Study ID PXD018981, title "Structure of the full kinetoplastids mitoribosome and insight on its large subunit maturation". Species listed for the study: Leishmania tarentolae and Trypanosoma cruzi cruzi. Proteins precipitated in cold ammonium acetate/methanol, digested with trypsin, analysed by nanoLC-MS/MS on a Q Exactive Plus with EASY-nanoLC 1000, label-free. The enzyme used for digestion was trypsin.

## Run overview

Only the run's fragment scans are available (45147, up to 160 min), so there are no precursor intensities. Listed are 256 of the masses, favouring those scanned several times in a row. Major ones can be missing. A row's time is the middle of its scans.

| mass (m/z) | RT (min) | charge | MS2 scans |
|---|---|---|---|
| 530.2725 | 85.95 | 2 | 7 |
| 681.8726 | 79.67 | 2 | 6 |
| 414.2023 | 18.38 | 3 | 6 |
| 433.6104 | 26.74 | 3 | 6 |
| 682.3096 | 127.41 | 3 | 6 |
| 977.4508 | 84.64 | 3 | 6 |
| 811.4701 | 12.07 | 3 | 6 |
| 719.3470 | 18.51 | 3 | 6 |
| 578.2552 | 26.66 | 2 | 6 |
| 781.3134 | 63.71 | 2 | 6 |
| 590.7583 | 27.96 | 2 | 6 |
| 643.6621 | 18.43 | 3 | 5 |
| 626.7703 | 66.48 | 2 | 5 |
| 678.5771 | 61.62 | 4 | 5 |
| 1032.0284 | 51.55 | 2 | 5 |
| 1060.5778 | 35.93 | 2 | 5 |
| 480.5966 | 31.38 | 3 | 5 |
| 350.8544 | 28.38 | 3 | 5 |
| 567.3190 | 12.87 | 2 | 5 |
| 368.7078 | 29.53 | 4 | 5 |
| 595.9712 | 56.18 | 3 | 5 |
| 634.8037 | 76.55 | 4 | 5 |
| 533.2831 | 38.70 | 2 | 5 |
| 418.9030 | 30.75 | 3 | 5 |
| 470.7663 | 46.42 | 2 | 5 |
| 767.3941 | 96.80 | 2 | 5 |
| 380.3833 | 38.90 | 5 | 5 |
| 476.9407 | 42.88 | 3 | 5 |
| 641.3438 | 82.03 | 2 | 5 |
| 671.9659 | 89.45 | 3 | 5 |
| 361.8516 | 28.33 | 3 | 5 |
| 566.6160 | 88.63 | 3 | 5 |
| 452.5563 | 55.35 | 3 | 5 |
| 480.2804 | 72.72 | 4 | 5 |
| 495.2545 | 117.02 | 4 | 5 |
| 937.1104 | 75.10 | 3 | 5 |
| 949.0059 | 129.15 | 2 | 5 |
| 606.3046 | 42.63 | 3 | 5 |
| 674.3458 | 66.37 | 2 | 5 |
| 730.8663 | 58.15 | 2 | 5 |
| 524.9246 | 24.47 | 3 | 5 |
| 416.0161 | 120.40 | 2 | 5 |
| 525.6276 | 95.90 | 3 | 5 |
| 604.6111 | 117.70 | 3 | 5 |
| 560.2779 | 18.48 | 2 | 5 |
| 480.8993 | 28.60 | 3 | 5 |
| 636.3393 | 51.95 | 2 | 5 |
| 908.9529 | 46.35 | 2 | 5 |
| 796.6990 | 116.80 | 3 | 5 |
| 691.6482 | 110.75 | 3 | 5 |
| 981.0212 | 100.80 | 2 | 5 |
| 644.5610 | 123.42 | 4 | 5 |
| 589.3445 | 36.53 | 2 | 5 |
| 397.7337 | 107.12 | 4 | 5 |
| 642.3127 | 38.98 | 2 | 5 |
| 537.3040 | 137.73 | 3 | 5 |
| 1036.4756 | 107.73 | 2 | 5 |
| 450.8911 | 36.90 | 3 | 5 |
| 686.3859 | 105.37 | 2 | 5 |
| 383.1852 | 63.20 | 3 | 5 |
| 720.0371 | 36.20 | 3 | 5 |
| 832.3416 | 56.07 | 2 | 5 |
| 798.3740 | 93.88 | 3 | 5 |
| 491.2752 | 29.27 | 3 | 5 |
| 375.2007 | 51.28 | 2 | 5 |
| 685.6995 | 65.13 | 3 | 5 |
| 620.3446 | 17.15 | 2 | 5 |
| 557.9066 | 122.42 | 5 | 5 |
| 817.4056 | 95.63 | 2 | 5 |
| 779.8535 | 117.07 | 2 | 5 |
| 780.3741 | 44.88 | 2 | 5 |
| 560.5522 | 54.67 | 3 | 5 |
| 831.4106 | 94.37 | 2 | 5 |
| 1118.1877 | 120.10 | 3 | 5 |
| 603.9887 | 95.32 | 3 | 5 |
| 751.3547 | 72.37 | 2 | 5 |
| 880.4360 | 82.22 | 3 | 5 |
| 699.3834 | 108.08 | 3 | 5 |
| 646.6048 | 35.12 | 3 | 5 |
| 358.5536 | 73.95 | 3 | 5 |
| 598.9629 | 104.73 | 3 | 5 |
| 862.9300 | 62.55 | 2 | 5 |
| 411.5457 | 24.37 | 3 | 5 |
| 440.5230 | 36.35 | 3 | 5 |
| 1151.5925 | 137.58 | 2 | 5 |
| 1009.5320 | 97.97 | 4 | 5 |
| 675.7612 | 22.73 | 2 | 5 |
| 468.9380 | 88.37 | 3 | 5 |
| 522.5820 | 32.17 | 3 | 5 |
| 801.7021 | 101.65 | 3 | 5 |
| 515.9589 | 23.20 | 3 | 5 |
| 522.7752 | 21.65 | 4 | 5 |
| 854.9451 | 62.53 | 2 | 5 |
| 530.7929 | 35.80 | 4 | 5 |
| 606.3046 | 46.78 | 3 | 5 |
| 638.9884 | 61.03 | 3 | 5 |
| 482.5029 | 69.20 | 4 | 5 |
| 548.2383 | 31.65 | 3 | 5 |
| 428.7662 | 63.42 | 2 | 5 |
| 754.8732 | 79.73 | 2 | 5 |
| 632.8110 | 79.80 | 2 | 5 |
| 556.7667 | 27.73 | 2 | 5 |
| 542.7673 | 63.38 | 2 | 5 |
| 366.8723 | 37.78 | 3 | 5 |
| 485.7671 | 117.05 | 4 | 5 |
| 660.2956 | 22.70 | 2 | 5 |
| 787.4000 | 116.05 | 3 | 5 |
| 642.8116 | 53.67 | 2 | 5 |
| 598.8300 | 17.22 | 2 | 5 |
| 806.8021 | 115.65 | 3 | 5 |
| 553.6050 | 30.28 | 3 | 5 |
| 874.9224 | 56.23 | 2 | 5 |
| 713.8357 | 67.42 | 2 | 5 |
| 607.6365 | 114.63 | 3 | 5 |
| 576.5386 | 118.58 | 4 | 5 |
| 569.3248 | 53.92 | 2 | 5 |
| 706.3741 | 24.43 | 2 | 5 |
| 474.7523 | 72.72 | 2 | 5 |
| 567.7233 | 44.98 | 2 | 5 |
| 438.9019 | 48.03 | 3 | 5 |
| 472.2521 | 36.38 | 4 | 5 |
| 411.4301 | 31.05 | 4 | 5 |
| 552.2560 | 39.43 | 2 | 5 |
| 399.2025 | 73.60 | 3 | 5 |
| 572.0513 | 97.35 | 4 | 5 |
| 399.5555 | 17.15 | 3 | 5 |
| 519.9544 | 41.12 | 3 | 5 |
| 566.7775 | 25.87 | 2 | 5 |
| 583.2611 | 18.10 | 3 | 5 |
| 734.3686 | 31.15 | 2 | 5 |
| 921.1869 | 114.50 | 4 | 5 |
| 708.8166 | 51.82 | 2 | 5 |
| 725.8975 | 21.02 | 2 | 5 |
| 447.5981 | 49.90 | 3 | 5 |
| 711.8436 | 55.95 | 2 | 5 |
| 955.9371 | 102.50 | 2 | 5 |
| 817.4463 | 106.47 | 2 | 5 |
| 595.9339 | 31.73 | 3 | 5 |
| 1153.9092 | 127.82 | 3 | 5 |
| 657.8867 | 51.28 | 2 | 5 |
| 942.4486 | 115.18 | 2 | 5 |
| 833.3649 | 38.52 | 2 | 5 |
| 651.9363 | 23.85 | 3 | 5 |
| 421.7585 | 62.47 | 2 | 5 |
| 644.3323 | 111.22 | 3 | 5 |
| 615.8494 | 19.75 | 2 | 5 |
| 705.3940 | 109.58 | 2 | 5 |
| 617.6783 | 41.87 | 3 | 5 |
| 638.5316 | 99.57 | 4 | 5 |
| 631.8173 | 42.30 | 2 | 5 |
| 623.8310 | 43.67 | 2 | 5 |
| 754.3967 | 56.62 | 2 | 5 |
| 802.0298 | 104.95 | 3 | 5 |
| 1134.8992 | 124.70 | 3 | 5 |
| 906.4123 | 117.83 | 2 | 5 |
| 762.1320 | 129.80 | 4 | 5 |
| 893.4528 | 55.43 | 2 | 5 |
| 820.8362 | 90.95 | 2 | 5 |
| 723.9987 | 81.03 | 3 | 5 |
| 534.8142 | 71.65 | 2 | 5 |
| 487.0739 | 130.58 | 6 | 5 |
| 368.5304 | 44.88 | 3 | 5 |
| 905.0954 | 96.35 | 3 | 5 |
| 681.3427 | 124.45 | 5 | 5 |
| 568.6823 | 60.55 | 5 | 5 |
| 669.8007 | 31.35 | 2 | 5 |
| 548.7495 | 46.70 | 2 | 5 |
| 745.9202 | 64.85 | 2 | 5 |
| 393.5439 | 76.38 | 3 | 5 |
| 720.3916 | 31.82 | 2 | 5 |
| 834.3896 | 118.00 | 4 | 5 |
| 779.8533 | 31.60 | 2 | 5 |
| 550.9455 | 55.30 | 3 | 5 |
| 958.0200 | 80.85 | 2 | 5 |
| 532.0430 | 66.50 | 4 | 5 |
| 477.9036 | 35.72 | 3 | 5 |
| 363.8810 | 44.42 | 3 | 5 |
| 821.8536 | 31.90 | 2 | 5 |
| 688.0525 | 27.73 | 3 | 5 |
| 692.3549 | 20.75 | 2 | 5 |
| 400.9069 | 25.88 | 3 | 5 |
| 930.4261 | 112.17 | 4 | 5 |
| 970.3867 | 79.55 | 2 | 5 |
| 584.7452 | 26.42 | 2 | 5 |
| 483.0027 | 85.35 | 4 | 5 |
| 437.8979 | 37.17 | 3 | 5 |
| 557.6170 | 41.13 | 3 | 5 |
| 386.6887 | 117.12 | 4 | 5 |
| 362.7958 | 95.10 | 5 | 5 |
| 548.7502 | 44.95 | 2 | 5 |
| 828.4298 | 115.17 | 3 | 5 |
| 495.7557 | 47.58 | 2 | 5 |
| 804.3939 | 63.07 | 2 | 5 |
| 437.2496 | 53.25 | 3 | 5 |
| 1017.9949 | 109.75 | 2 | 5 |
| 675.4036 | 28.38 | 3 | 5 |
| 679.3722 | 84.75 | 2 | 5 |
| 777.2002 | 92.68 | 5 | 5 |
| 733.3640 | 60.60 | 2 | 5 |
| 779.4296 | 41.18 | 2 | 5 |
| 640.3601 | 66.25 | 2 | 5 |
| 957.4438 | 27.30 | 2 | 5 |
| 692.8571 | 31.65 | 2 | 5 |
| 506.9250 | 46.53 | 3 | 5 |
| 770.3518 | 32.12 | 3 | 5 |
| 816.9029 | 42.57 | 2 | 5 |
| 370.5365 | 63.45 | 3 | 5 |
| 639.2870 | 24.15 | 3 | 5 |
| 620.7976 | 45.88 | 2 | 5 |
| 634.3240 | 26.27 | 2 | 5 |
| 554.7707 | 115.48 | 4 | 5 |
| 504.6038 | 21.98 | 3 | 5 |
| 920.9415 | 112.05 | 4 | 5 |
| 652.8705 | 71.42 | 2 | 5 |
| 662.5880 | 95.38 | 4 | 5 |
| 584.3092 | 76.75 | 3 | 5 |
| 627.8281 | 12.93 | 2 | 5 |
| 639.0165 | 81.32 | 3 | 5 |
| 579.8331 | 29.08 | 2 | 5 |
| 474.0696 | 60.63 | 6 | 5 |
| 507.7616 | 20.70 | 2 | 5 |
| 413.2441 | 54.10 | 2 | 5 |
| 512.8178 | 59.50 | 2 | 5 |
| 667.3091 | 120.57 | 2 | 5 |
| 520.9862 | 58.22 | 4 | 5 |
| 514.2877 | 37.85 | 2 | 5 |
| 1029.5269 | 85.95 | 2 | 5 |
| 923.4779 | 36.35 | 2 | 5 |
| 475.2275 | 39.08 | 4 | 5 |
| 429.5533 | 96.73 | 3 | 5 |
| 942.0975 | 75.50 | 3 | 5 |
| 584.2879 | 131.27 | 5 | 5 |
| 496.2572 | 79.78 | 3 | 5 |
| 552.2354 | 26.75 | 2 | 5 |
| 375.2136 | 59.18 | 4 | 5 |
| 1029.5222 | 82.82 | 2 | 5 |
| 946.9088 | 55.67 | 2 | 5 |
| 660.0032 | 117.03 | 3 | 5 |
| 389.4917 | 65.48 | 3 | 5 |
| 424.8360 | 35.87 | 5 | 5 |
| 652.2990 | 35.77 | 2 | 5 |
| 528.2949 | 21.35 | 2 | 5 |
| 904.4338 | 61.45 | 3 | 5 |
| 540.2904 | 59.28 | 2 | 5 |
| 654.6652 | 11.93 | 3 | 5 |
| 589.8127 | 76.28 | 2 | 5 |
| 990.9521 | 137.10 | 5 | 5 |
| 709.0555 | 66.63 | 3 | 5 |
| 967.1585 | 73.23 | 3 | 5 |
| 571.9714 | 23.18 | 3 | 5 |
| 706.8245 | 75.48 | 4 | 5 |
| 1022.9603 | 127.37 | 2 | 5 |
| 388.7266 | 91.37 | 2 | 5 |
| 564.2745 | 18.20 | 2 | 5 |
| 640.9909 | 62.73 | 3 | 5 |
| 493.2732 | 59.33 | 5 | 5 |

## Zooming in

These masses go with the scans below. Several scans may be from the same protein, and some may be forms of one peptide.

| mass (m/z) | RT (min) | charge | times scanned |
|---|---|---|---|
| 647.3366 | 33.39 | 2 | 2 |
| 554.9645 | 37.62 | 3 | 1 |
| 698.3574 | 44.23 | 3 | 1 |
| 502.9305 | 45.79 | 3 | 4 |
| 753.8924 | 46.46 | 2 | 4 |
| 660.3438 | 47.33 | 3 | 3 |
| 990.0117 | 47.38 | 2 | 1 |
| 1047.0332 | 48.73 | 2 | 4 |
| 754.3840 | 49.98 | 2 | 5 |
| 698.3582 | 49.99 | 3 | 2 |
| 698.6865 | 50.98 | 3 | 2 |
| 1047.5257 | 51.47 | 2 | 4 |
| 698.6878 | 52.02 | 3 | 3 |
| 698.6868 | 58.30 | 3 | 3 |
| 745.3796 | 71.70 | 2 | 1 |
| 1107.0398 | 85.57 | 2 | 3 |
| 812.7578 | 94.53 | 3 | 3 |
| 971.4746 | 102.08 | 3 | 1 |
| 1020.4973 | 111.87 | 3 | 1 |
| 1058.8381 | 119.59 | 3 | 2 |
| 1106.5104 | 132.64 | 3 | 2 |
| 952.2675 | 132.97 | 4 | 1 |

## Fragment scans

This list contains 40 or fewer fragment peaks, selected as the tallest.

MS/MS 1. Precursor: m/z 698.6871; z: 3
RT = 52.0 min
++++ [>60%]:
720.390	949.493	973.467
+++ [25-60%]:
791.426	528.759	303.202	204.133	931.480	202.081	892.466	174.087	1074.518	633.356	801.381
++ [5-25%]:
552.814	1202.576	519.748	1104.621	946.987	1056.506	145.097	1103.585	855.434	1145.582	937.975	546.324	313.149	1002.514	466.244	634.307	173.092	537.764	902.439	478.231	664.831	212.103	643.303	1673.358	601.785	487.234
Assignments: int. AT-CO (145.10); int. AT (173.09); a2 (174.09); b2 (202.08); y2 (204.13); y3 (303.20); y11-H2O++ (466.24); b10-H2O++ (478.23); b10++ (487.23); b11-H2O++ (528.76); b11++ (537.76); y6 (546.32); b13++ (601.79); y7 (633.36); b14-H2O++ (643.30); y8 (720.39); y9 (791.43); b8 (801.38); y10 (892.47); b9 (902.44); y11-H2O (931.48); y21-H2O++ (937.98); y21++ (946.99); y11 (949.49); b10 (973.47); y12-H2O (1002.51); b11-H2O (1056.51); b11 (1074.52); b13 (1202.58)
Candidates, best first:
- NSGATRVN(+0.98)TATAGTASSGSVVGK | very likely, 90%
From: Dihydrolipoamide acetyltransferase (ECC02_009508, A0A7J6XTZ5, Trypanosoma cruzi)

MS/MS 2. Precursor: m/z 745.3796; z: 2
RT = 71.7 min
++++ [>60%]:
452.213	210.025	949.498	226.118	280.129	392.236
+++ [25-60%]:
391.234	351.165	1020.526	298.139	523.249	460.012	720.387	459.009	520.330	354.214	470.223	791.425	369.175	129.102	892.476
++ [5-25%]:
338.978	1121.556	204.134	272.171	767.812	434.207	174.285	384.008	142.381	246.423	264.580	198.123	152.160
Against scan 1, this peptide measures about 604.29 Da lighter. The peaks in common include that scan's y2, y8, y9, y10 and y11. Shifted by that mass: that scan's b9 to 298.14 (b3 here), b10 to 369.18 (b4 here), b11 to 470.22 (b5 here).
Assignments: y1-H2O (129.10); y2 (204.13); b3-H2O (280.13); b3 (298.14); b4-H2O (351.17); b4 (369.18); b5-H2O (452.21); b5 (470.22); b6-H2O (523.25); y8 (720.39); y9 (791.43); y10 (892.48); y11 (949.50); y12 (1020.53)
Candidates, best first:
- VN(-17.03)TATAGTASSGSVVGK | likely, 70%
From: Dihydrolipoamide acetyltransferase (ECC02_009508, A0A7J6XTZ5, Trypanosoma cruzi), if the peptide is right

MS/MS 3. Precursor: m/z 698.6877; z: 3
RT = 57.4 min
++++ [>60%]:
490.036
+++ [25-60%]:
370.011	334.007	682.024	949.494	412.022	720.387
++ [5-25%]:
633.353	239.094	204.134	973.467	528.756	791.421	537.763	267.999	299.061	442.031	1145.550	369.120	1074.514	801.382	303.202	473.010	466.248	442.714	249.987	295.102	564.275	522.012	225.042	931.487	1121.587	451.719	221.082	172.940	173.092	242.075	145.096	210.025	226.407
Same precursor as scan 1, but 5 min later. A modification may sit on another residue here, which would move the fragments between the two sites. The peaks in common include scan 1's b11, b11++, y2, y3, y7, y8, y9 and y11.
Assignments: int. AT-CO (145.10); int. AT (173.09); y2 (204.13); b3-H2O (242.08); y3 (303.20); b9-H2O++ (442.71); b9++ (451.72); y11-H2O++ (466.25); b11-H2O++ (528.76); b11++ (537.76); b12-H2O++ (564.28); y7 (633.35); y8 (720.39); y9 (791.42); b8 (801.38); y11-H2O (931.49); y11 (949.49); b10 (973.47); b11 (1074.51); b12 (1145.55)
Candidates, best first:
- N(+0.98)SGATRVNTATAGTASSGSVVGK | likely, 70%
- NSGATRVN(+0.98)TATAGTASSGSVVGK | long shot, 15%
From: Dihydrolipoamide acetyltransferase (ECC02_009508, A0A7J6XTZ5, Trypanosoma cruzi)

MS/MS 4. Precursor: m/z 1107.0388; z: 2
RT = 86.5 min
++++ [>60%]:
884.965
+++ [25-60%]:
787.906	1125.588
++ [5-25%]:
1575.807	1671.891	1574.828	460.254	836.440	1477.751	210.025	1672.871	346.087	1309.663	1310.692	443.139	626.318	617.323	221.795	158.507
Assignments: b3 (346.09); int. PPPPA (460.25); y18++ (787.91); y19++ (836.44); y20++ (884.97); y13 (1125.59); y15 (1309.66); y17 (1477.75); y18 (1574.83); y19 (1671.89)
Candidates, best first:
- DDDVPPPPAPSPPPSAASAAASAK | very likely, 90%
From: Dihydrolipoamide acetyltransferase (ECC02_009508, A0A7J6XTZ5, Trypanosoma cruzi)

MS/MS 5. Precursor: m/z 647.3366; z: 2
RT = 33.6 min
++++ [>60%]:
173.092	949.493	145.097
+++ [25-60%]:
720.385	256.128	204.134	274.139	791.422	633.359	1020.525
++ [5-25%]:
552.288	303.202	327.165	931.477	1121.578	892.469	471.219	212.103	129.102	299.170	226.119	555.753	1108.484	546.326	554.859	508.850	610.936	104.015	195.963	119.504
Relative to scan 1, the neutral mass is about 800.38 Da lighter. Shared peaks include scan 1's y2, y3, y6, y7, y8, y9, y10 and y11. Shifted by that mass: scan 1's b10 to 173.09 (b2 here), b11 to 274.14 (b3 here).
Assignments: y1-H2O (129.10); a2 (145.10); b2 (173.09); y2 (204.13); b3-H2O (256.13); b3 (274.14); y3 (303.20); b4-H2O (327.17); y6 (546.33); y13-H2O++ (552.29); y7 (633.36); y8 (720.39); y9 (791.42); y10 (892.47); y11-H2O (931.48); y11 (949.49); y12 (1020.53); y13 (1121.58)
Candidates, best first:
- TATAGTASSGSVVGK | near certain, 99%
From: Dihydrolipoamide acetyltransferase (ECC02_009508, A0A7J6XTZ5, Trypanosoma cruzi)

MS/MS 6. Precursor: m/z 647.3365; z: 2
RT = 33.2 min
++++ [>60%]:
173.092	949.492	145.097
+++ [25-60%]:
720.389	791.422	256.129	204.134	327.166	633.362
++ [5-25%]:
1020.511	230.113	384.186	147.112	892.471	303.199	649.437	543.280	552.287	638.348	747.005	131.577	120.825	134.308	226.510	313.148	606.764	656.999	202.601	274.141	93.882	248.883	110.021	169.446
The same precursor as scan 5 and at about the same time. The peaks in common include scan 5's b3, y2, y3, y7, y8, y9, y10 and y11.
Assignments: a2 (145.10); y1 (147.11); b2 (173.09); y2 (204.13); int. TAG (230.11); b3-H2O (256.13); b3 (274.14); y3 (303.20); b4-H2O (327.17); b5-H2O (384.19); y13-H2O++ (552.29); y7 (633.36); y8 (720.39); y9 (791.42); y10 (892.47); y11 (949.49)
Candidates, best first:
- TATAGTASSGSVVGK | near certain, 99%
From: Dihydrolipoamide acetyltransferase (ECC02_009508, A0A7J6XTZ5, Trypanosoma cruzi)

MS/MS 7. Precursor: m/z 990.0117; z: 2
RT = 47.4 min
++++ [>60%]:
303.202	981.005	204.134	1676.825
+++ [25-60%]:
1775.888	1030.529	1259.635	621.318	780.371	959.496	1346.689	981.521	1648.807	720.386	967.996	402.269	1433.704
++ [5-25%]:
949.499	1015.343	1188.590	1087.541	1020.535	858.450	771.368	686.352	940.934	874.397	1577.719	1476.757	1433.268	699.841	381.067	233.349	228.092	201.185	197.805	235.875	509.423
Relative to scan 5, this peptide measures about 685.35 Da heavier. The peaks in common include that scan's y2, y3, y8, y11 and y12. Shifted by that mass: scan 5's b2 to 858.45 (b9 here), b3 to 959.50 (b10 here).
Assignments: y2 (204.13); y3 (303.20); y4 (402.27); b14-H2O++ (621.32); b7 (686.35); y8 (720.39); b18-H2O++ (780.37); b9 (858.45); y11 (949.50); b10 (959.50); prec-H2O++ (981.01); y12 (1020.54); b11 (1030.53); b12 (1087.54); b13 (1188.59); b14 (1259.64); b15 (1346.69); b16 (1433.70); b19 (1676.83); b20 (1775.89)
Candidates, best first:
- SGATRVNTATAGTASSGSVVGK | near certain, 99%
From: Dihydrolipoamide acetyltransferase (ECC02_009508, A0A7J6XTZ5, Trypanosoma cruzi)

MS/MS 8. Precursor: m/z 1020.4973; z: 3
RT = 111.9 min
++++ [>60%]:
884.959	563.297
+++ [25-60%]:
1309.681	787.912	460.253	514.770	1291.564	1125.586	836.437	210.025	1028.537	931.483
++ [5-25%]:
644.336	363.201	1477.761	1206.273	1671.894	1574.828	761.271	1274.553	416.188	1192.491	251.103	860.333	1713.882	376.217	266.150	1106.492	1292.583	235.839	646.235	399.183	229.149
Against scan 4, this peptide measures about 846.41 Da heavier. The peaks in common include that scan's y13, y15, y17, y18, y18++, y19++ and y20++. Shifted by that mass: that scan's b3 to 1192.49 (b11 here).
Assignments: int. PPA (266.15); int. PPPA (363.20); y4 (376.22); int. PPPPA (460.25); y12++ (514.77); y13++ (563.30); y18++ (787.91); y19++ (836.44); y20++ (884.96); y11 (931.48); y12 (1028.54); y13 (1125.59); b11 (1192.49); b12 (1291.56); y15 (1309.68); y17 (1477.76); y18 (1574.83)
Candidates, best first:
- FVGQPGFNDDDVPPPPAPSPPPSAASAAASAK | very likely, 90%
From: Dihydrolipoamide acetyltransferase (ECC02_009508, A0A7J6XTZ5, Trypanosoma cruzi)

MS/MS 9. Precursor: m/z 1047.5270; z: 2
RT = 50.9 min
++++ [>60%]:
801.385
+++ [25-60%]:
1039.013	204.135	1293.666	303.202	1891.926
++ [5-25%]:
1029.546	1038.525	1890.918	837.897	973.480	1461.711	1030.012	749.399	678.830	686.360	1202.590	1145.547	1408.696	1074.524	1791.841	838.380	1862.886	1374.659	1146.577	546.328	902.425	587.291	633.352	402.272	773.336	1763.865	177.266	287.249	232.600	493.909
The same neutral mass as scan 1, at another charge. Recurring here: that scan's b9, b10, b11, b13, y2, y3, y6 and y7.
Assignments: y2 (204.14); y3 (303.20); y4 (402.27); y6 (546.33); b6 (587.29); y7 (633.35); b15-H2O++ (678.83); b7 (686.36); b8 (801.39); b19-H2O++ (837.90); b19-NH3++ (838.38); b9 (902.43); b10 (973.48); prec-H2O++ (1038.53); prec-NH3++ (1039.01); b11 (1074.52); b12 (1145.55); b13 (1202.59); y15 (1293.67); b15 (1374.66); y16 (1408.70); b16 (1461.71); a20 (1763.87); b20 (1791.84); b21 (1890.92); b21 iso1 (1891.93)
Candidates, best first:
- NSGATRVN(+0.98)TATAGTASSGSVVGK | near certain, 98%
From: Dihydrolipoamide acetyltransferase (ECC02_009508, A0A7J6XTZ5, Trypanosoma cruzi)

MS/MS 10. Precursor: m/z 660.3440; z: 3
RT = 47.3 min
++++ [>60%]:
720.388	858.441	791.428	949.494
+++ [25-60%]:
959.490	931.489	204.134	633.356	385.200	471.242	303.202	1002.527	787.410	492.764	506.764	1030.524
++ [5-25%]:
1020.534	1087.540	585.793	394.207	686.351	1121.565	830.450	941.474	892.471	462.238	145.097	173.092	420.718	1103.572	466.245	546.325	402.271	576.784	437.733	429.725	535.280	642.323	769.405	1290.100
The same neutral mass as scan 7, at another charge and at about the same time. Recurring here: that scan's b11, b12, y2, y3, y4, y8, y11 and y12.
Assignments: int. AT-CO (145.10); int. AT (173.09); y2 (204.13); y3 (303.20); b8-H2O++ (385.20); b8++ (394.21); y4 (402.27); b9-H2O++ (420.72); b9++ (429.73); y10-H2O++ (437.73); y11-H2O++ (466.25); b10-H2O++ (471.24); b11-H2O++ (506.76); b12-H2O++ (535.28); y6 (546.33); b13-H2O++ (585.79); y7 (633.36); b7 (686.35); y8 (720.39); b8-H2O (769.41); b8 (787.41); y9 (791.43); a9 (830.45); b9 (858.44); y10 (892.47); y11-H2O (931.49); b10-H2O (941.47); y11 (949.49); b10 (959.49); y12-H2O (1002.53); y12 (1020.53); b11 (1030.52); b12 (1087.54); y13-H2O (1103.57); y13 (1121.57)
Candidates, best first:
- SGATRVNTATAGTASSGSVVGK | near certain, 99%
From: Dihydrolipoamide acetyltransferase (ECC02_009508, A0A7J6XTZ5, Trypanosoma cruzi)

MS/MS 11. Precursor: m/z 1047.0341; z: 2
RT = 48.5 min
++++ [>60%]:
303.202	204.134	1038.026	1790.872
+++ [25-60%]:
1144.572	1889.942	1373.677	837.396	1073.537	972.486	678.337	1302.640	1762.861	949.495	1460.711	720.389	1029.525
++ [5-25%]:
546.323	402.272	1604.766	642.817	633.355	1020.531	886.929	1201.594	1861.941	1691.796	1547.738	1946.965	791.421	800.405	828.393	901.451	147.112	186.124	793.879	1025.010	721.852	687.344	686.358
Against scan 9, this peptide measures about 0.99 Da lighter. Shared peaks include that scan's b7, y2, y3, y4, y6 and y7. Shifted by that mass: scan 9's b8 to 800.41, b9 to 901.45, b10 to 972.49, b11 to 1073.54, b12 to 1144.57.
Assignments: y1 (147.11); y2-H2O (186.12); y2 (204.13); y3 (303.20); y4 (402.27); y6 (546.32); y7 (633.36); b14-H2O++ (642.82); b15-H2O++ (678.34); b7 (686.36); b15++ (687.34); y8 (720.39); b16-H2O++ (721.85); y9 (791.42); b18-H2O++ (793.88); b8 (800.41); b19-H2O++ (837.40); b20-H2O++ (886.93); b9 (901.45); y11 (949.50); b10 (972.49); y12 (1020.53); prec-H2O++ (1038.03); b11 (1073.54); b12 (1144.57); b13 (1201.59); b14 (1302.64); b15 (1373.68); b16 (1460.71); b17 (1547.74); b18 (1604.77); b19 (1691.80); a20 (1762.86); b20 (1790.87); a21 (1861.94); b21 (1889.94); b22 (1946.97)
Candidates, best first:
- NSGATRVNTATAGTASSGSVVGK | near certain, 99%
From: Dihydrolipoamide acetyltransferase (ECC02_009508, A0A7J6XTZ5, Trypanosoma cruzi)

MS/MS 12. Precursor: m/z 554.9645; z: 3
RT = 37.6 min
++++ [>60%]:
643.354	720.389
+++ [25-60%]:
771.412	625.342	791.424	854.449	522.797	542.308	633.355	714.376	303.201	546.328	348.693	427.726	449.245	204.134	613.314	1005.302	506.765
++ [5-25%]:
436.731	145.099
Against scan 7, this peptide measures about 316.14 Da lighter. Recurring here: scan 7's y2, y3 and y8. Shifted by that mass: that scan's b9 to 542.31 (b5 here), b10 to 643.35 (b6 here), b12 to 771.41 (b8 here), y11 to 633.36 (y7 here).
Assignments: y2 (204.13); y3 (303.20); b7-H2O++ (348.69); b9-H2O++ (427.73); b9++ (436.73); b11-H2O++ (506.77); b5 (542.31); y6 (546.33); b6-H2O (625.34); y7 (633.36); b6 (643.35); y8 (720.39); b8 (771.41); y9 (791.42); b9-H2O (854.45)
Candidates, best first:
- RVNTATAGTASSGSVVGK | near certain, 99%
From: Dihydrolipoamide acetyltransferase (ECC02_009508, A0A7J6XTZ5, Trypanosoma cruzi)

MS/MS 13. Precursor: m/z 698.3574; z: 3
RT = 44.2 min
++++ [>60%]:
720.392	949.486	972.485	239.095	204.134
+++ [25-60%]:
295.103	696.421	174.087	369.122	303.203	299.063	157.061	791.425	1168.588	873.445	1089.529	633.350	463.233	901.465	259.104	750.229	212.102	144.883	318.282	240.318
The same neutral mass as scan 11, at another charge, but 4 min earlier. Shared peaks include that scan's b9, b10, y2, y3, y7, y8, y9 and y11.
Assignments: a2 (174.09); y2 (204.13); b3 (259.10); y3 (303.20); y7 (633.35); y8 (720.39); y9 (791.43); y19-H2O++ (873.45); b9 (901.47); y11 (949.49); b10 (972.49)
Candidates, best first:
- NSGATRVNTATAGTASSGSVVGK | very likely, 90%
From: Dihydrolipoamide acetyltransferase (ECC02_009508, A0A7J6XTZ5, Trypanosoma cruzi)

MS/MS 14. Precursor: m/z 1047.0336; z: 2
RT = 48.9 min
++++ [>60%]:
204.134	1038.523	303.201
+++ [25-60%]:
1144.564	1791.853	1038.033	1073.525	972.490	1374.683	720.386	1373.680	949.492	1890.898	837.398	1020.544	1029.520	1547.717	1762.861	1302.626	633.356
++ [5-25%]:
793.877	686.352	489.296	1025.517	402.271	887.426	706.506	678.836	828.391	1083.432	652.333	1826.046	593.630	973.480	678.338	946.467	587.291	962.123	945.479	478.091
Same precursor as scan 11 and at about the same time. Recurring here: scan 11's b17, y2, y3, y4, y7, y8, y11 and y12.
Assignments: y2 (204.13); y3 (303.20); y4 (402.27); y5 (489.30); b6 (587.29); y7 (633.36); b15-H2O++ (678.34); b15-NH3++ (678.84); b7 (686.35); y8 (720.39); b18-H2O++ (793.88); b19-H2O++ (837.40); b20-NH3++ (887.43); b21++ (945.48); y11 (949.49); b10 (972.49); y12 (1020.54); prec-H2O++ (1038.03); prec-NH3++ (1038.52); b11 (1073.53); b12 (1144.56); b14 (1302.63); b15 (1373.68); b15 iso1 (1374.68); b17 (1547.72)
Candidates, best first:
- NSGATRVNTATAGTASSGSVVGK | near certain, 99%
From: Dihydrolipoamide acetyltransferase (ECC02_009508, A0A7J6XTZ5, Trypanosoma cruzi)

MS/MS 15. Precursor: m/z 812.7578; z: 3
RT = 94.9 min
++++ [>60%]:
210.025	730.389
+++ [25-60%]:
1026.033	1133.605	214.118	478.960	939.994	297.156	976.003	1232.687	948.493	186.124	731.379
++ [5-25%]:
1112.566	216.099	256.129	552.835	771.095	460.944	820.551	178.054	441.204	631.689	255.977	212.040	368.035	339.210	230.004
Assignments: a2 (186.12); b2 (214.12); int. NT (216.10); b3-H2O (297.16); y6 (730.39); y19++ (939.99); y8 (948.49); y21++ (1026.03); y10 (1133.61); y11 (1232.69)
Candidates, best first:
- VNTATAGTASSGSVVGKAFPVC(+57.02)NLK | very likely, 90%
From: Dihydrolipoamide acetyltransferase (ECC02_009508, A0A7J6XTZ5, Trypanosoma cruzi)

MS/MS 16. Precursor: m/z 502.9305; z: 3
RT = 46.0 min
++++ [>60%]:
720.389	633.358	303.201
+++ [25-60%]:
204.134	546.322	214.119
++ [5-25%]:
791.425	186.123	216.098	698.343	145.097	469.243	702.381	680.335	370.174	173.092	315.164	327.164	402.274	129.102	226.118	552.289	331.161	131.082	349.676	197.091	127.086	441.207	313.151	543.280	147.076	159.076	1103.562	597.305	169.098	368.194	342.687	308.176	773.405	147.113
Compared with scan 12, this peptide measures about 156.10 Da lighter. The peaks in common include that scan's y2, y3, y6, y7, y8 and y9.
Assignments: y1-H2O (129.10); int. GT-CO (131.08); int. TA-CO (145.10); y1 (147.11); int. GT (159.08); int. TA (173.09); a2 (186.12); b2-NH3 (197.09); y2 (204.13); b2 (214.12); int. NT (216.10); y3 (303.20); y7-H2O++ (308.18); b3 (315.16); int. TAGT (331.16); b4-H2O (368.19); y4 (402.27); b5-H2O (469.24); y6 (546.32); y13-H2O++ (552.29); b7-H2O (597.31); y7 (633.36); b8-H2O (698.34); y8-H2O (702.38); y8 (720.39); y9-H2O (773.41); y9 (791.43); y13-H2O (1103.56)
Candidates, best first:
- VNTATAGTASSGSVVGK | near certain, 99%
From: Dihydrolipoamide acetyltransferase (ECC02_009508, A0A7J6XTZ5, Trypanosoma cruzi)

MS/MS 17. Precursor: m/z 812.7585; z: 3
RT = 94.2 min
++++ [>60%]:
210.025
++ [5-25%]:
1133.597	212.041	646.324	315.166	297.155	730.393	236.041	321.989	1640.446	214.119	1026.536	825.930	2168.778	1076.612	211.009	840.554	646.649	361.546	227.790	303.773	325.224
Assignments: b2 (214.12); b3-H2O (297.16); b3 (315.17); y6 (730.39)
Candidates, best first:
- VNTATAGTASSGSVVGKAFPVC(+57.02)NLK | toss-up, 60%
From: Dihydrolipoamide acetyltransferase (ECC02_009508, A0A7J6XTZ5, Trypanosoma cruzi), if the peptide is right

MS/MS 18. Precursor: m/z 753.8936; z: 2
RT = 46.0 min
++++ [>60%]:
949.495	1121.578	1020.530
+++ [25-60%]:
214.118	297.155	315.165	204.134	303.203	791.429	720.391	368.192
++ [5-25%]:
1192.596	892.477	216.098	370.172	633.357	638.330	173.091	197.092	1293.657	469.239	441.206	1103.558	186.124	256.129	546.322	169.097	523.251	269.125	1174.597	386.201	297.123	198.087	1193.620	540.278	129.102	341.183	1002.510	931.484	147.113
The same neutral mass as scan 16, in a different charge state and at about the same time. Shared peaks include that scan's b3, y1, y2, y3, y6, y7, y8 and y9.
Assignments: y1-H2O (129.10); y1 (147.11); int. TA (173.09); a2 (186.12); b2-NH3 (197.09); int. NT-H2O (198.09); y2 (204.13); b2 (214.12); int. NT (216.10); b3-H2O (297.16); y3 (303.20); b3 (315.17); b4-H2O (368.19); b4 (386.20); b5-H2O (469.24); b6-H2O (540.28); y6 (546.32); y7 (633.36); y15-H2O++ (638.33); y8 (720.39); y9 (791.43); y10 (892.48); y11-H2O (931.48); y11 (949.50); y12-H2O (1002.51); y12 (1020.53); y13-H2O (1103.56); y13 (1121.58); y14-H2O (1174.60); y15 (1293.66)
Candidates, best first:
- VNTATAGTASSGSVVGK | near certain, 99%
From: Dihydrolipoamide acetyltransferase (ECC02_009508, A0A7J6XTZ5, Trypanosoma cruzi)

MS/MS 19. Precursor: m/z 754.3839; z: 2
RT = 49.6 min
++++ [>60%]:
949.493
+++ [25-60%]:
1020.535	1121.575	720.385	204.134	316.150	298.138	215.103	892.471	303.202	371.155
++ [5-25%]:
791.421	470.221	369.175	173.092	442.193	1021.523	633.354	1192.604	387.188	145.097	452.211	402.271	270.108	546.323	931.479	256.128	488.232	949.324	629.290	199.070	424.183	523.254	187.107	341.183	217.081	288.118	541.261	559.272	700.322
Relative to scan 18, the neutral mass is about 0.98 Da heavier. Shared peaks include scan 18's y6, y7, y8, y9, y10, y11, y12 and y13. Shifted by that mass: scan 18's b2 to 215.10, b3 to 316.15, b4 to 387.19.
Assignments: int. TA-CO (145.10); int. TA (173.09); a2 (187.11); int. N(+0.98)T-H2O (199.07); y2 (204.13); b2 (215.10); int. N(+0.98)T (217.08); int. N(+0.98)TA-H2O (270.11); int. N(+0.98)TA (288.12); b3-H2O (298.14); y3 (303.20); b3 (316.15); b4-H2O (369.18); b4 (387.19); y4 (402.27); b5-H2O (470.22); b5 (488.23); b6-H2O (541.26); y6 (546.32); b6 (559.27); y7 (633.35); b8-NH3 (700.32); y8 (720.39); y9 (791.42); y10 (892.47); y11-H2O (931.48); y11 (949.49); y12 (1020.54); y13 (1121.58); y14 (1192.60)
Candidates, best first:
- VN(+0.98)TATAGTASSGSVVGK | near certain, 98%
From: Dihydrolipoamide acetyltransferase (ECC02_009508, A0A7J6XTZ5, Trypanosoma cruzi)

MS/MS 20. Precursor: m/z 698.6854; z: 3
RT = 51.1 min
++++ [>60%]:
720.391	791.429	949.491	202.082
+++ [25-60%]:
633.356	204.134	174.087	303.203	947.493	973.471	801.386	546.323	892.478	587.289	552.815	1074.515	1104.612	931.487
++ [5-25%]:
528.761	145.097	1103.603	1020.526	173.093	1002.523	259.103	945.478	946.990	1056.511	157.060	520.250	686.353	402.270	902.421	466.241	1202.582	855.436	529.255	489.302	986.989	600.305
Same neutral mass as scan 9, in a different charge state and at about the same time. The peaks in common include that scan's b10, b11, b13, y2, y3, y4, y6 and y7.
Assignments: int. AT-CO (145.10); int. AT (173.09); a2 (174.09); b2 (202.08); y2 (204.13); b3 (259.10); y3 (303.20); y4 (402.27); y11-H2O++ (466.24); y5 (489.30); b11-H2O++ (528.76); b11-NH3++ (529.26); y6 (546.32); b6 (587.29); y7 (633.36); b7 (686.35); y8 (720.39); y9 (791.43); b8 (801.39); y10 (892.48); b9 (902.42); y11-H2O (931.49); a10 (945.48); y21++ (946.99); y21++ iso1 (947.49); y11 (949.49); b10 (973.47); y12-H2O (1002.52); y12 (1020.53); b11-H2O (1056.51); b11 (1074.52); b13 (1202.58)
Candidates, best first:
- NSGATRVN(+0.98)TATAGTASSGSVVGK | near certain, 98%
From: Dihydrolipoamide acetyltransferase (ECC02_009508, A0A7J6XTZ5, Trypanosoma cruzi)

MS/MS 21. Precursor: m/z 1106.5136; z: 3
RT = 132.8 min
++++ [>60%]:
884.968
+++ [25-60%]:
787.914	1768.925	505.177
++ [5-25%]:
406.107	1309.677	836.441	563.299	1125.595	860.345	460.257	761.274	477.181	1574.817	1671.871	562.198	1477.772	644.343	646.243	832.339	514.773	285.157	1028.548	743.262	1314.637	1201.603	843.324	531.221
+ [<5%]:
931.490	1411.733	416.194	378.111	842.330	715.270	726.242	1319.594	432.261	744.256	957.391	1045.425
Assignments: int. VGQ (285.16); a3 (378.11); b3 (406.11); int. PGFN (416.19); int. PPPPA (460.26); a4 (477.18); b4 (505.18); y12++ (514.77); int. PGFND (531.22); b5 (562.20); y13++ (563.30); y18++ (787.91); y19++ (836.44); y20++ (884.97); y11 (931.49); y12 (1028.55); y13 (1125.60); y15 (1309.68); y28++ (1314.64); y17 (1477.77); y18 (1574.82); y19 (1671.87); y20 (1768.93)
Candidates, best first:
- C(+39.99)DFVGQPGFNDDDVPPPPAPSPPPSAASAAASAK | toss-up, 40%
From: Dihydrolipoamide acetyltransferase (ECC02_009508, A0A7J6XTZ5, Trypanosoma cruzi), if the peptide is right

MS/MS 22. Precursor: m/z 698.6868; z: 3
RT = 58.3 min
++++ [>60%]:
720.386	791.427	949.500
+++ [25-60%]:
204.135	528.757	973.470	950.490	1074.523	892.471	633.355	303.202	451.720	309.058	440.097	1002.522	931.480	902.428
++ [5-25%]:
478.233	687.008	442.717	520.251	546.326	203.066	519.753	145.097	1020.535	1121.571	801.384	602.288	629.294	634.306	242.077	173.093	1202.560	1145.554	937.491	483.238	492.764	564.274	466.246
The same neutral mass as scan 9, in a different charge state, but 7 min later. A modification may sit on another residue here, which would move the fragments between the two sites. Shared peaks include that scan's b9, b10, b11, b12, y2, y3, y6 and y7.
Assignments: int. AT-CO (145.10); int. AT (173.09); b2 (203.07); y2 (204.14); b3-H2O (242.08); y3 (303.20); b9-H2O++ (442.72); b9++ (451.72); y11-H2O++ (466.25); b10-H2O++ (478.23); b11-H2O++ (528.76); y6 (546.33); b12-H2O++ (564.27); y7 (633.36); y8 (720.39); y9 (791.43); b8 (801.38); y10 (892.47); b9 (902.43); y11-H2O (931.48); y21-H2O++ (937.49); y11 (949.50); b10 (973.47); y12-H2O (1002.52); y12 (1020.54); b11 (1074.52); y13 (1121.57); b12 (1145.55); b13 (1202.56)
Candidates, best first:
- N(+0.98)SGATRVNTATAGTASSGSVVGK | very likely, 90%
From: Dihydrolipoamide acetyltransferase (ECC02_009508, A0A7J6XTZ5, Trypanosoma cruzi)

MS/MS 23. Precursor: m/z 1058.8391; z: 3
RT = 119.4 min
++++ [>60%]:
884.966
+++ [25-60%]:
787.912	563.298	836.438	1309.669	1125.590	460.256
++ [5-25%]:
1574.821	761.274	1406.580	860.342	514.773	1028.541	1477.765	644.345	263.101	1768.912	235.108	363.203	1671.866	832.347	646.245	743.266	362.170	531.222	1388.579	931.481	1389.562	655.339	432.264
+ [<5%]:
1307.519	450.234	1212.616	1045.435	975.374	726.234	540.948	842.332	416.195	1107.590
Against scan 8, the neutral mass is about 115.03 Da heavier. Shared peaks include that scan's y13, y13++, y15, y17, y18, y18++, y19++ and y20++. Shifted by that mass: scan 8's b11 to 1307.52 (b12 here), b12 to 1406.58 (b13 here).
Assignments: a2 (235.11); b2 (263.10); b3 (362.17); int. PPPA (363.20); int. PGFN (416.20); int. PPAPS (450.23); int. PPPPA (460.26); y12++ (514.77); int. PGFND (531.22); y13++ (563.30); int. PGFNDD (646.25); y15++ (655.34); y18++ (787.91); y19++ (836.44); y20++ (884.97); y11 (931.48); y12 (1028.54); y13-H2O (1107.59); y13 (1125.59); y14 (1212.62); b12 (1307.52); y15 (1309.67); b13-H2O (1388.58); b13-NH3 (1389.56); b13 (1406.58); y17 (1477.77); y18 (1574.82); y19 (1671.87); y20 (1768.91)
Candidates, best first:
- DFVGQPGFNDDDVPPPPAPSPPPSAASAAASAK | very likely, 90%
From: Dihydrolipoamide acetyltransferase (ECC02_009508, A0A7J6XTZ5, Trypanosoma cruzi)

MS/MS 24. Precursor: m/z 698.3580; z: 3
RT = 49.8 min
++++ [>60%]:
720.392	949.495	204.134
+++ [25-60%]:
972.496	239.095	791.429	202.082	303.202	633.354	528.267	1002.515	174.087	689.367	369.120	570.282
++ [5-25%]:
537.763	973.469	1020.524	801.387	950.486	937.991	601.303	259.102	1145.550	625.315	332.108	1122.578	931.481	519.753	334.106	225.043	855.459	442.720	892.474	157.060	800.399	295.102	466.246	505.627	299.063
The same neutral mass as scan 14, at another charge. Shared peaks include scan 14's b10, y2, y3, y7, y8, y11 and y12.
Assignments: a2 (174.09); b2 (202.08); y2 (204.13); b3 (259.10); y3 (303.20); b9-NH3++ (442.72); y11-H2O++ (466.25); b11-H2O++ (528.27); b13++ (601.30); y7 (633.35); y8 (720.39); y9 (791.43); b8 (800.40); y10 (892.47); y11-H2O (931.48); y21-NH3++ (937.99); y11 (949.50); b10 (972.50); y12-H2O (1002.52); y12 (1020.52)
Candidates, best first:
- NSGATRVNTATAGTASSGSVVGK | near certain, 99%
From: Dihydrolipoamide acetyltransferase (ECC02_009508, A0A7J6XTZ5, Trypanosoma cruzi)

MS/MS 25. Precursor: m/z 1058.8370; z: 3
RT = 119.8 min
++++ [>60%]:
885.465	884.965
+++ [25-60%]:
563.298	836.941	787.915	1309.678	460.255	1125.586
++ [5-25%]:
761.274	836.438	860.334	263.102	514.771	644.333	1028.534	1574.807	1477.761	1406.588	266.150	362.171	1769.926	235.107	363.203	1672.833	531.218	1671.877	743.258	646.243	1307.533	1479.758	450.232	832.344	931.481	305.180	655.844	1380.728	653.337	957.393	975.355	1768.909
Same precursor as scan 23 and at about the same time. Recurring here: scan 23's y15, y17, y18, y18++, y19, y19++, y20 and y20++.
Assignments: a2 (235.11); b2 (263.10); int. PPA (266.15); y3 (305.18); b3 (362.17); int. PPPA (363.20); int. PPAPS (450.23); int. PPPPA (460.26); y12++ (514.77); int. PGFND (531.22); y13++ (563.30); int. PGFNDD (646.24); y18++ (787.92); y19++ (836.44); y19++ iso1 (836.94); y20++ (884.97); y20++ iso1 (885.47); y11 (931.48); y12 (1028.53); y13 (1125.59); b12 (1307.53); y15 (1309.68); y16 (1380.73); b13 (1406.59); y17 (1477.76); y18 (1574.81); y19 (1671.88); y20 (1768.91); y20 iso1 (1769.93)
Candidates, best first:
- DFVGQPGFNDDDVPPPPAPSPPPSAASAAASAK | very likely, 90%
From: Dihydrolipoamide acetyltransferase (ECC02_009508, A0A7J6XTZ5, Trypanosoma cruzi)

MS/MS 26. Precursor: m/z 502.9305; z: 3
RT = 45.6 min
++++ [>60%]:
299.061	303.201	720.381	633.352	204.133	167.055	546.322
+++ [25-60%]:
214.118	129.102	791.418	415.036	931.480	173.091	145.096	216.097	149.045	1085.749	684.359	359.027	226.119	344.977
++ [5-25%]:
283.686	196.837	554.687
Same precursor as scan 16 and at about the same time. Recurring here: that scan's b2, y2, y3, y6, y7, y8 and y9.
Assignments: y1-H2O (129.10); int. TA-CO (145.10); int. TA (173.09); y2 (204.13); b2 (214.12); int. NT (216.10); y3 (303.20); y6 (546.32); y7 (633.35); y8 (720.38); y9 (791.42); y11-H2O (931.48)
Candidates, best first:
- VNTATAGTASSGSVVGK | very likely, 90%
From: Dihydrolipoamide acetyltransferase (ECC02_009508, A0A7J6XTZ5, Trypanosoma cruzi)

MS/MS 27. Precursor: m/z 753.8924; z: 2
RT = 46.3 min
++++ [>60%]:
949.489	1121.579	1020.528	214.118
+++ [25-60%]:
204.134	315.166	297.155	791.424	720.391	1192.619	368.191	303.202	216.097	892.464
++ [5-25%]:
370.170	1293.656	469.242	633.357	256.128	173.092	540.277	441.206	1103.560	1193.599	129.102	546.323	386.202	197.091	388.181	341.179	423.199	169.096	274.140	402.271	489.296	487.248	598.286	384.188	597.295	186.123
The same neutral mass as scan 16, at another charge and at about the same time. The peaks in common include scan 16's b3, y2, y3, y4, y6, y7, y8 and y9.
Assignments: y1-H2O (129.10); int. TA (173.09); a2 (186.12); b2-NH3 (197.09); y2 (204.13); b2 (214.12); int. NT (216.10); int. TAT-H2O (256.13); int. TAT (274.14); b3-H2O (297.16); y3 (303.20); b3 (315.17); b4-H2O (368.19); b4 (386.20); int. NTAT (388.18); y4 (402.27); b5-H2O (469.24); b5 (487.25); y5 (489.30); b6-H2O (540.28); y6 (546.32); b7-H2O (597.30); b7-NH3 (598.29); y7 (633.36); y8 (720.39); y9 (791.42); y10 (892.46); y11 (949.49); y12 (1020.53); y13-H2O (1103.56); y13 (1121.58); y14 (1192.62); y15 (1293.66)
Candidates, best first:
- VNTATAGTASSGSVVGK | near certain, 99%
From: Dihydrolipoamide acetyltransferase (ECC02_009508, A0A7J6XTZ5, Trypanosoma cruzi)

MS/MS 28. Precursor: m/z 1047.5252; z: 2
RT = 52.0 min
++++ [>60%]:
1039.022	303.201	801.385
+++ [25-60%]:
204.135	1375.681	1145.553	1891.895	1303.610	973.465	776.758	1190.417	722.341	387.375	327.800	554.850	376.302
Same neutral mass as scan 20, in a different charge state. The peaks in common include that scan's b8, b10, y2 and y3.
Assignments: y2 (204.14); y3 (303.20); b16-H2O++ (722.34); b8 (801.39); b10 (973.47); prec-NH3++ (1039.02); b12 (1145.55); b14 (1303.61)
Candidates, best first:
- NSGATRVN(+0.98)TATAGTASSGSVVGK | likely, 70%
- N(+0.98)SGATRVNTATAGTASSGSVVGK | long shot, 15%
From: Dihydrolipoamide acetyltransferase (ECC02_009508, A0A7J6XTZ5, Trypanosoma cruzi)

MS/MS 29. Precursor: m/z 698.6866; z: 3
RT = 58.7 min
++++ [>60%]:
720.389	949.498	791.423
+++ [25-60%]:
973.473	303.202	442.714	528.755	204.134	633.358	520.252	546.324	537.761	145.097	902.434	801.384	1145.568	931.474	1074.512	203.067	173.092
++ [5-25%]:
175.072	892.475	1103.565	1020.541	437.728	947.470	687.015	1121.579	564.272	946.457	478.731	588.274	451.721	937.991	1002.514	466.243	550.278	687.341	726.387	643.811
Same precursor as scan 22 and at about the same time. Recurring here: scan 22's y6, y7, y8, y9, y10, y11, y12 and y13.
Assignments: int. AT-CO (145.10); int. AT (173.09); a2 (175.07); b2 (203.07); y2 (204.13); y3 (303.20); b9-H2O++ (442.71); b9++ (451.72); y11-H2O++ (466.24); b10-NH3++ (478.73); b11-H2O++ (528.76); b11++ (537.76); y6 (546.32); b12-H2O++ (564.27); b6 (588.27); y7 (633.36); b7 (687.34); y8 (720.39); y9 (791.42); b8 (801.38); y10 (892.48); b9 (902.43); y11-H2O (931.47); y21-NH3++ (937.99); y11 (949.50); b10 (973.47); y12-H2O (1002.51); y12 (1020.54); b11 (1074.51); y13-H2O (1103.57); y13 (1121.58); b12 (1145.57)
Candidates, best first:
- N(+0.98)SGATRVNTATAGTASSGSVVGK | very likely, 90%
From: Dihydrolipoamide acetyltransferase (ECC02_009508, A0A7J6XTZ5, Trypanosoma cruzi)

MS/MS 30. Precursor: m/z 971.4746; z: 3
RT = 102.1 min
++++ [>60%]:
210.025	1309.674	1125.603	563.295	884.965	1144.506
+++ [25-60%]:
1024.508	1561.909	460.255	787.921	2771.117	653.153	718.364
Relative to scan 8, this peptide measures about 147.07 Da lighter. Recurring here: scan 8's y13, y13++, y15, y18++ and y20++. Shifted by that mass: scan 8's b12 to 1144.51 (b11 here).
Assignments: int. PPPPA (460.26); y13++ (563.30); y18++ (787.92); y20++ (884.97); y13 (1125.60); b11 (1144.51); y15 (1309.67)
Candidates, best first:
- VGQPGFNDDDVPPPPAPSPPPSAASAAASAK | toss-up, 60%
From: Dihydrolipoamide acetyltransferase (ECC02_009508, A0A7J6XTZ5, Trypanosoma cruzi), if the peptide is right

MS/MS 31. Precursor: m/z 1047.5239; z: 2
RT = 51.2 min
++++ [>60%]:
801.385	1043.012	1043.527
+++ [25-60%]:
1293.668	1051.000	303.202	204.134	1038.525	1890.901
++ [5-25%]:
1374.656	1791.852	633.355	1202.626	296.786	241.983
Same neutral mass as scan 20, in a different charge state and at about the same time. Shared peaks include that scan's b8, y2, y3 and y7.
Assignments: y2 (204.13); y3 (303.20); y7 (633.36); b8 (801.39); prec-H2O++ (1038.53); y15 (1293.67); b15 (1374.66); b20 (1791.85); b21 (1890.90)
Candidates, best first:
- NSGATRVN(+0.98)TATAGTASSGSVVGK | toss-up, 55%
- N(+0.98)SGATRVNTATAGTASSGSVVGK | long shot, 5%
From: Dihydrolipoamide acetyltransferase (ECC02_009508, A0A7J6XTZ5, Trypanosoma cruzi), if the peptide is right

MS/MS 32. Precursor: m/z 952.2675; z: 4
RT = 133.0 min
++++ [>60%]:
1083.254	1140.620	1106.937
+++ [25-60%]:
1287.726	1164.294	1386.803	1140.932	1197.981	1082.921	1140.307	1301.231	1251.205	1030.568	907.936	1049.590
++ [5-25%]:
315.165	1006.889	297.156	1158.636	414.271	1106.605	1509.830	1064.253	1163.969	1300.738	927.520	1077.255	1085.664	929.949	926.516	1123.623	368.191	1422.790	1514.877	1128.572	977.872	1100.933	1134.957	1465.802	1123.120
Assignments: b3-H2O (297.16); b3 (315.17); b4-H2O (368.19); y18++ (1049.59); y31+++ (1082.92); y31+++ iso1 (1083.25); y9 (1085.66); y32+++ (1106.61); y32+++ iso1 (1106.94); y19++ (1123.12); y19++ iso1 (1123.62); y20++ (1158.64); y34+++ (1163.97); y34+++ iso1 (1164.29); y22++ (1251.21); y11 (1287.73); y23++ (1300.74); y23++ iso1 (1301.23); y12 (1386.80); y27++ (1465.80); y13 (1514.88)
Candidates, best first:
- VNTATAGTASSGSVVGKAFPVC(+57.02)NLKVSDTTLLQQLIR at M+2 | very likely, 90%
From: Dihydrolipoamide acetyltransferase (ECC02_009508, A0A7J6XTZ5, Trypanosoma cruzi)

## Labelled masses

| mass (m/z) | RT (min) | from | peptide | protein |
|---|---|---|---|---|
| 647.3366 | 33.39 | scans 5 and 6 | TATAGTASSGSVVGK | Dihydrolipoamide acetyltransferase (A0A7J6XTZ5) |
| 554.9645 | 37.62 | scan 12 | RVNTATAGTASSGSVVGK | Dihydrolipoamide acetyltransferase (A0A7J6XTZ5) |
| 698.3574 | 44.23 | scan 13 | NSGATRVNTATAGTASSGSVVGK | Dihydrolipoamide acetyltransferase (A0A7J6XTZ5) |
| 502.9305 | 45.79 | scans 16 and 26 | VNTATAGTASSGSVVGK | Dihydrolipoamide acetyltransferase (A0A7J6XTZ5) |
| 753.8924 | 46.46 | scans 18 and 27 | VNTATAGTASSGSVVGK | Dihydrolipoamide acetyltransferase (A0A7J6XTZ5) |
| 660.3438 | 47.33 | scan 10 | SGATRVNTATAGTASSGSVVGK | Dihydrolipoamide acetyltransferase (A0A7J6XTZ5) |
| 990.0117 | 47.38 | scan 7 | SGATRVNTATAGTASSGSVVGK | Dihydrolipoamide acetyltransferase (A0A7J6XTZ5) |
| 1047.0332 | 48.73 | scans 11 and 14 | NSGATRVNTATAGTASSGSVVGK | Dihydrolipoamide acetyltransferase (A0A7J6XTZ5) |
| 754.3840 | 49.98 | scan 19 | VN(+0.98)TATAGTASSGSVVGK | Dihydrolipoamide acetyltransferase (A0A7J6XTZ5) |
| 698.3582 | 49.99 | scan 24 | NSGATRVNTATAGTASSGSVVGK | Dihydrolipoamide acetyltransferase (A0A7J6XTZ5) |
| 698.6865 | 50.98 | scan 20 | NSGATRVN(+0.98)TATAGTASSGSVVGK | Dihydrolipoamide acetyltransferase (A0A7J6XTZ5) |
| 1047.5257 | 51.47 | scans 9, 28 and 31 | NSGATRVN(+0.98)TATAGTASSGSVVGK | Dihydrolipoamide acetyltransferase (A0A7J6XTZ5) |
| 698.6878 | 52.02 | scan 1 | NSGATRVN(+0.98)TATAGTASSGSVVGK | Dihydrolipoamide acetyltransferase (A0A7J6XTZ5) |
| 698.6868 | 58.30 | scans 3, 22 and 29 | N(+0.98)SGATRVNTATAGTASSGSVVGK | Dihydrolipoamide acetyltransferase (A0A7J6XTZ5) |
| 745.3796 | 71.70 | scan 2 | VN(-17.03)TATAGTASSGSVVGK (uncertain) | Dihydrolipoamide acetyltransferase (A0A7J6XTZ5), if the peptide is right |
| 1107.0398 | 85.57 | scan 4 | DDDVPPPPAPSPPPSAASAAASAK | Dihydrolipoamide acetyltransferase (A0A7J6XTZ5) |
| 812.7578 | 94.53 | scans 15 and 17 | VNTATAGTASSGSVVGKAFPVC(+57.02)NLK | Dihydrolipoamide acetyltransferase (A0A7J6XTZ5) |
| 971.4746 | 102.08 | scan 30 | VGQPGFNDDDVPPPPAPSPPPSAASAAASAK (uncertain) | Dihydrolipoamide acetyltransferase (A0A7J6XTZ5), if the peptide is right |
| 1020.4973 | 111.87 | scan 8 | FVGQPGFNDDDVPPPPAPSPPPSAASAAASAK | Dihydrolipoamide acetyltransferase (A0A7J6XTZ5) |
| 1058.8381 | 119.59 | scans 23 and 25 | DFVGQPGFNDDDVPPPPAPSPPPSAASAAASAK | Dihydrolipoamide acetyltransferase (A0A7J6XTZ5) |
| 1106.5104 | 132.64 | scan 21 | C(+39.99)DFVGQPGFNDDDVPPPPAPSPPPSAASAAASAK (only a guess) | Dihydrolipoamide acetyltransferase (A0A7J6XTZ5), if the peptide is right |
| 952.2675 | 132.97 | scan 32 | VNTATAGTASSGSVVGKAFPVC(+57.02)NLKVSDTTLLQQLIR at M+2 | Dihydrolipoamide acetyltransferase (A0A7J6XTZ5) |

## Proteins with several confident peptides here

- Scans 1, 3, 4, 5, 6, 7, 8, 9, 10, 11, 12, 13, 14, 15, 16, 18, 19, 20, 22, 23, 24, 25, 26, 27, 28, 29 and 32: 10 peptides of Dihydrolipoamide acetyltransferase (ECC02_009508, A0A7J6XTZ5, Trypanosoma cruzi). These scans cover residues 178-253 of its 269 residues. Scans 2, 17, 21, 30 and 31 may belong here too.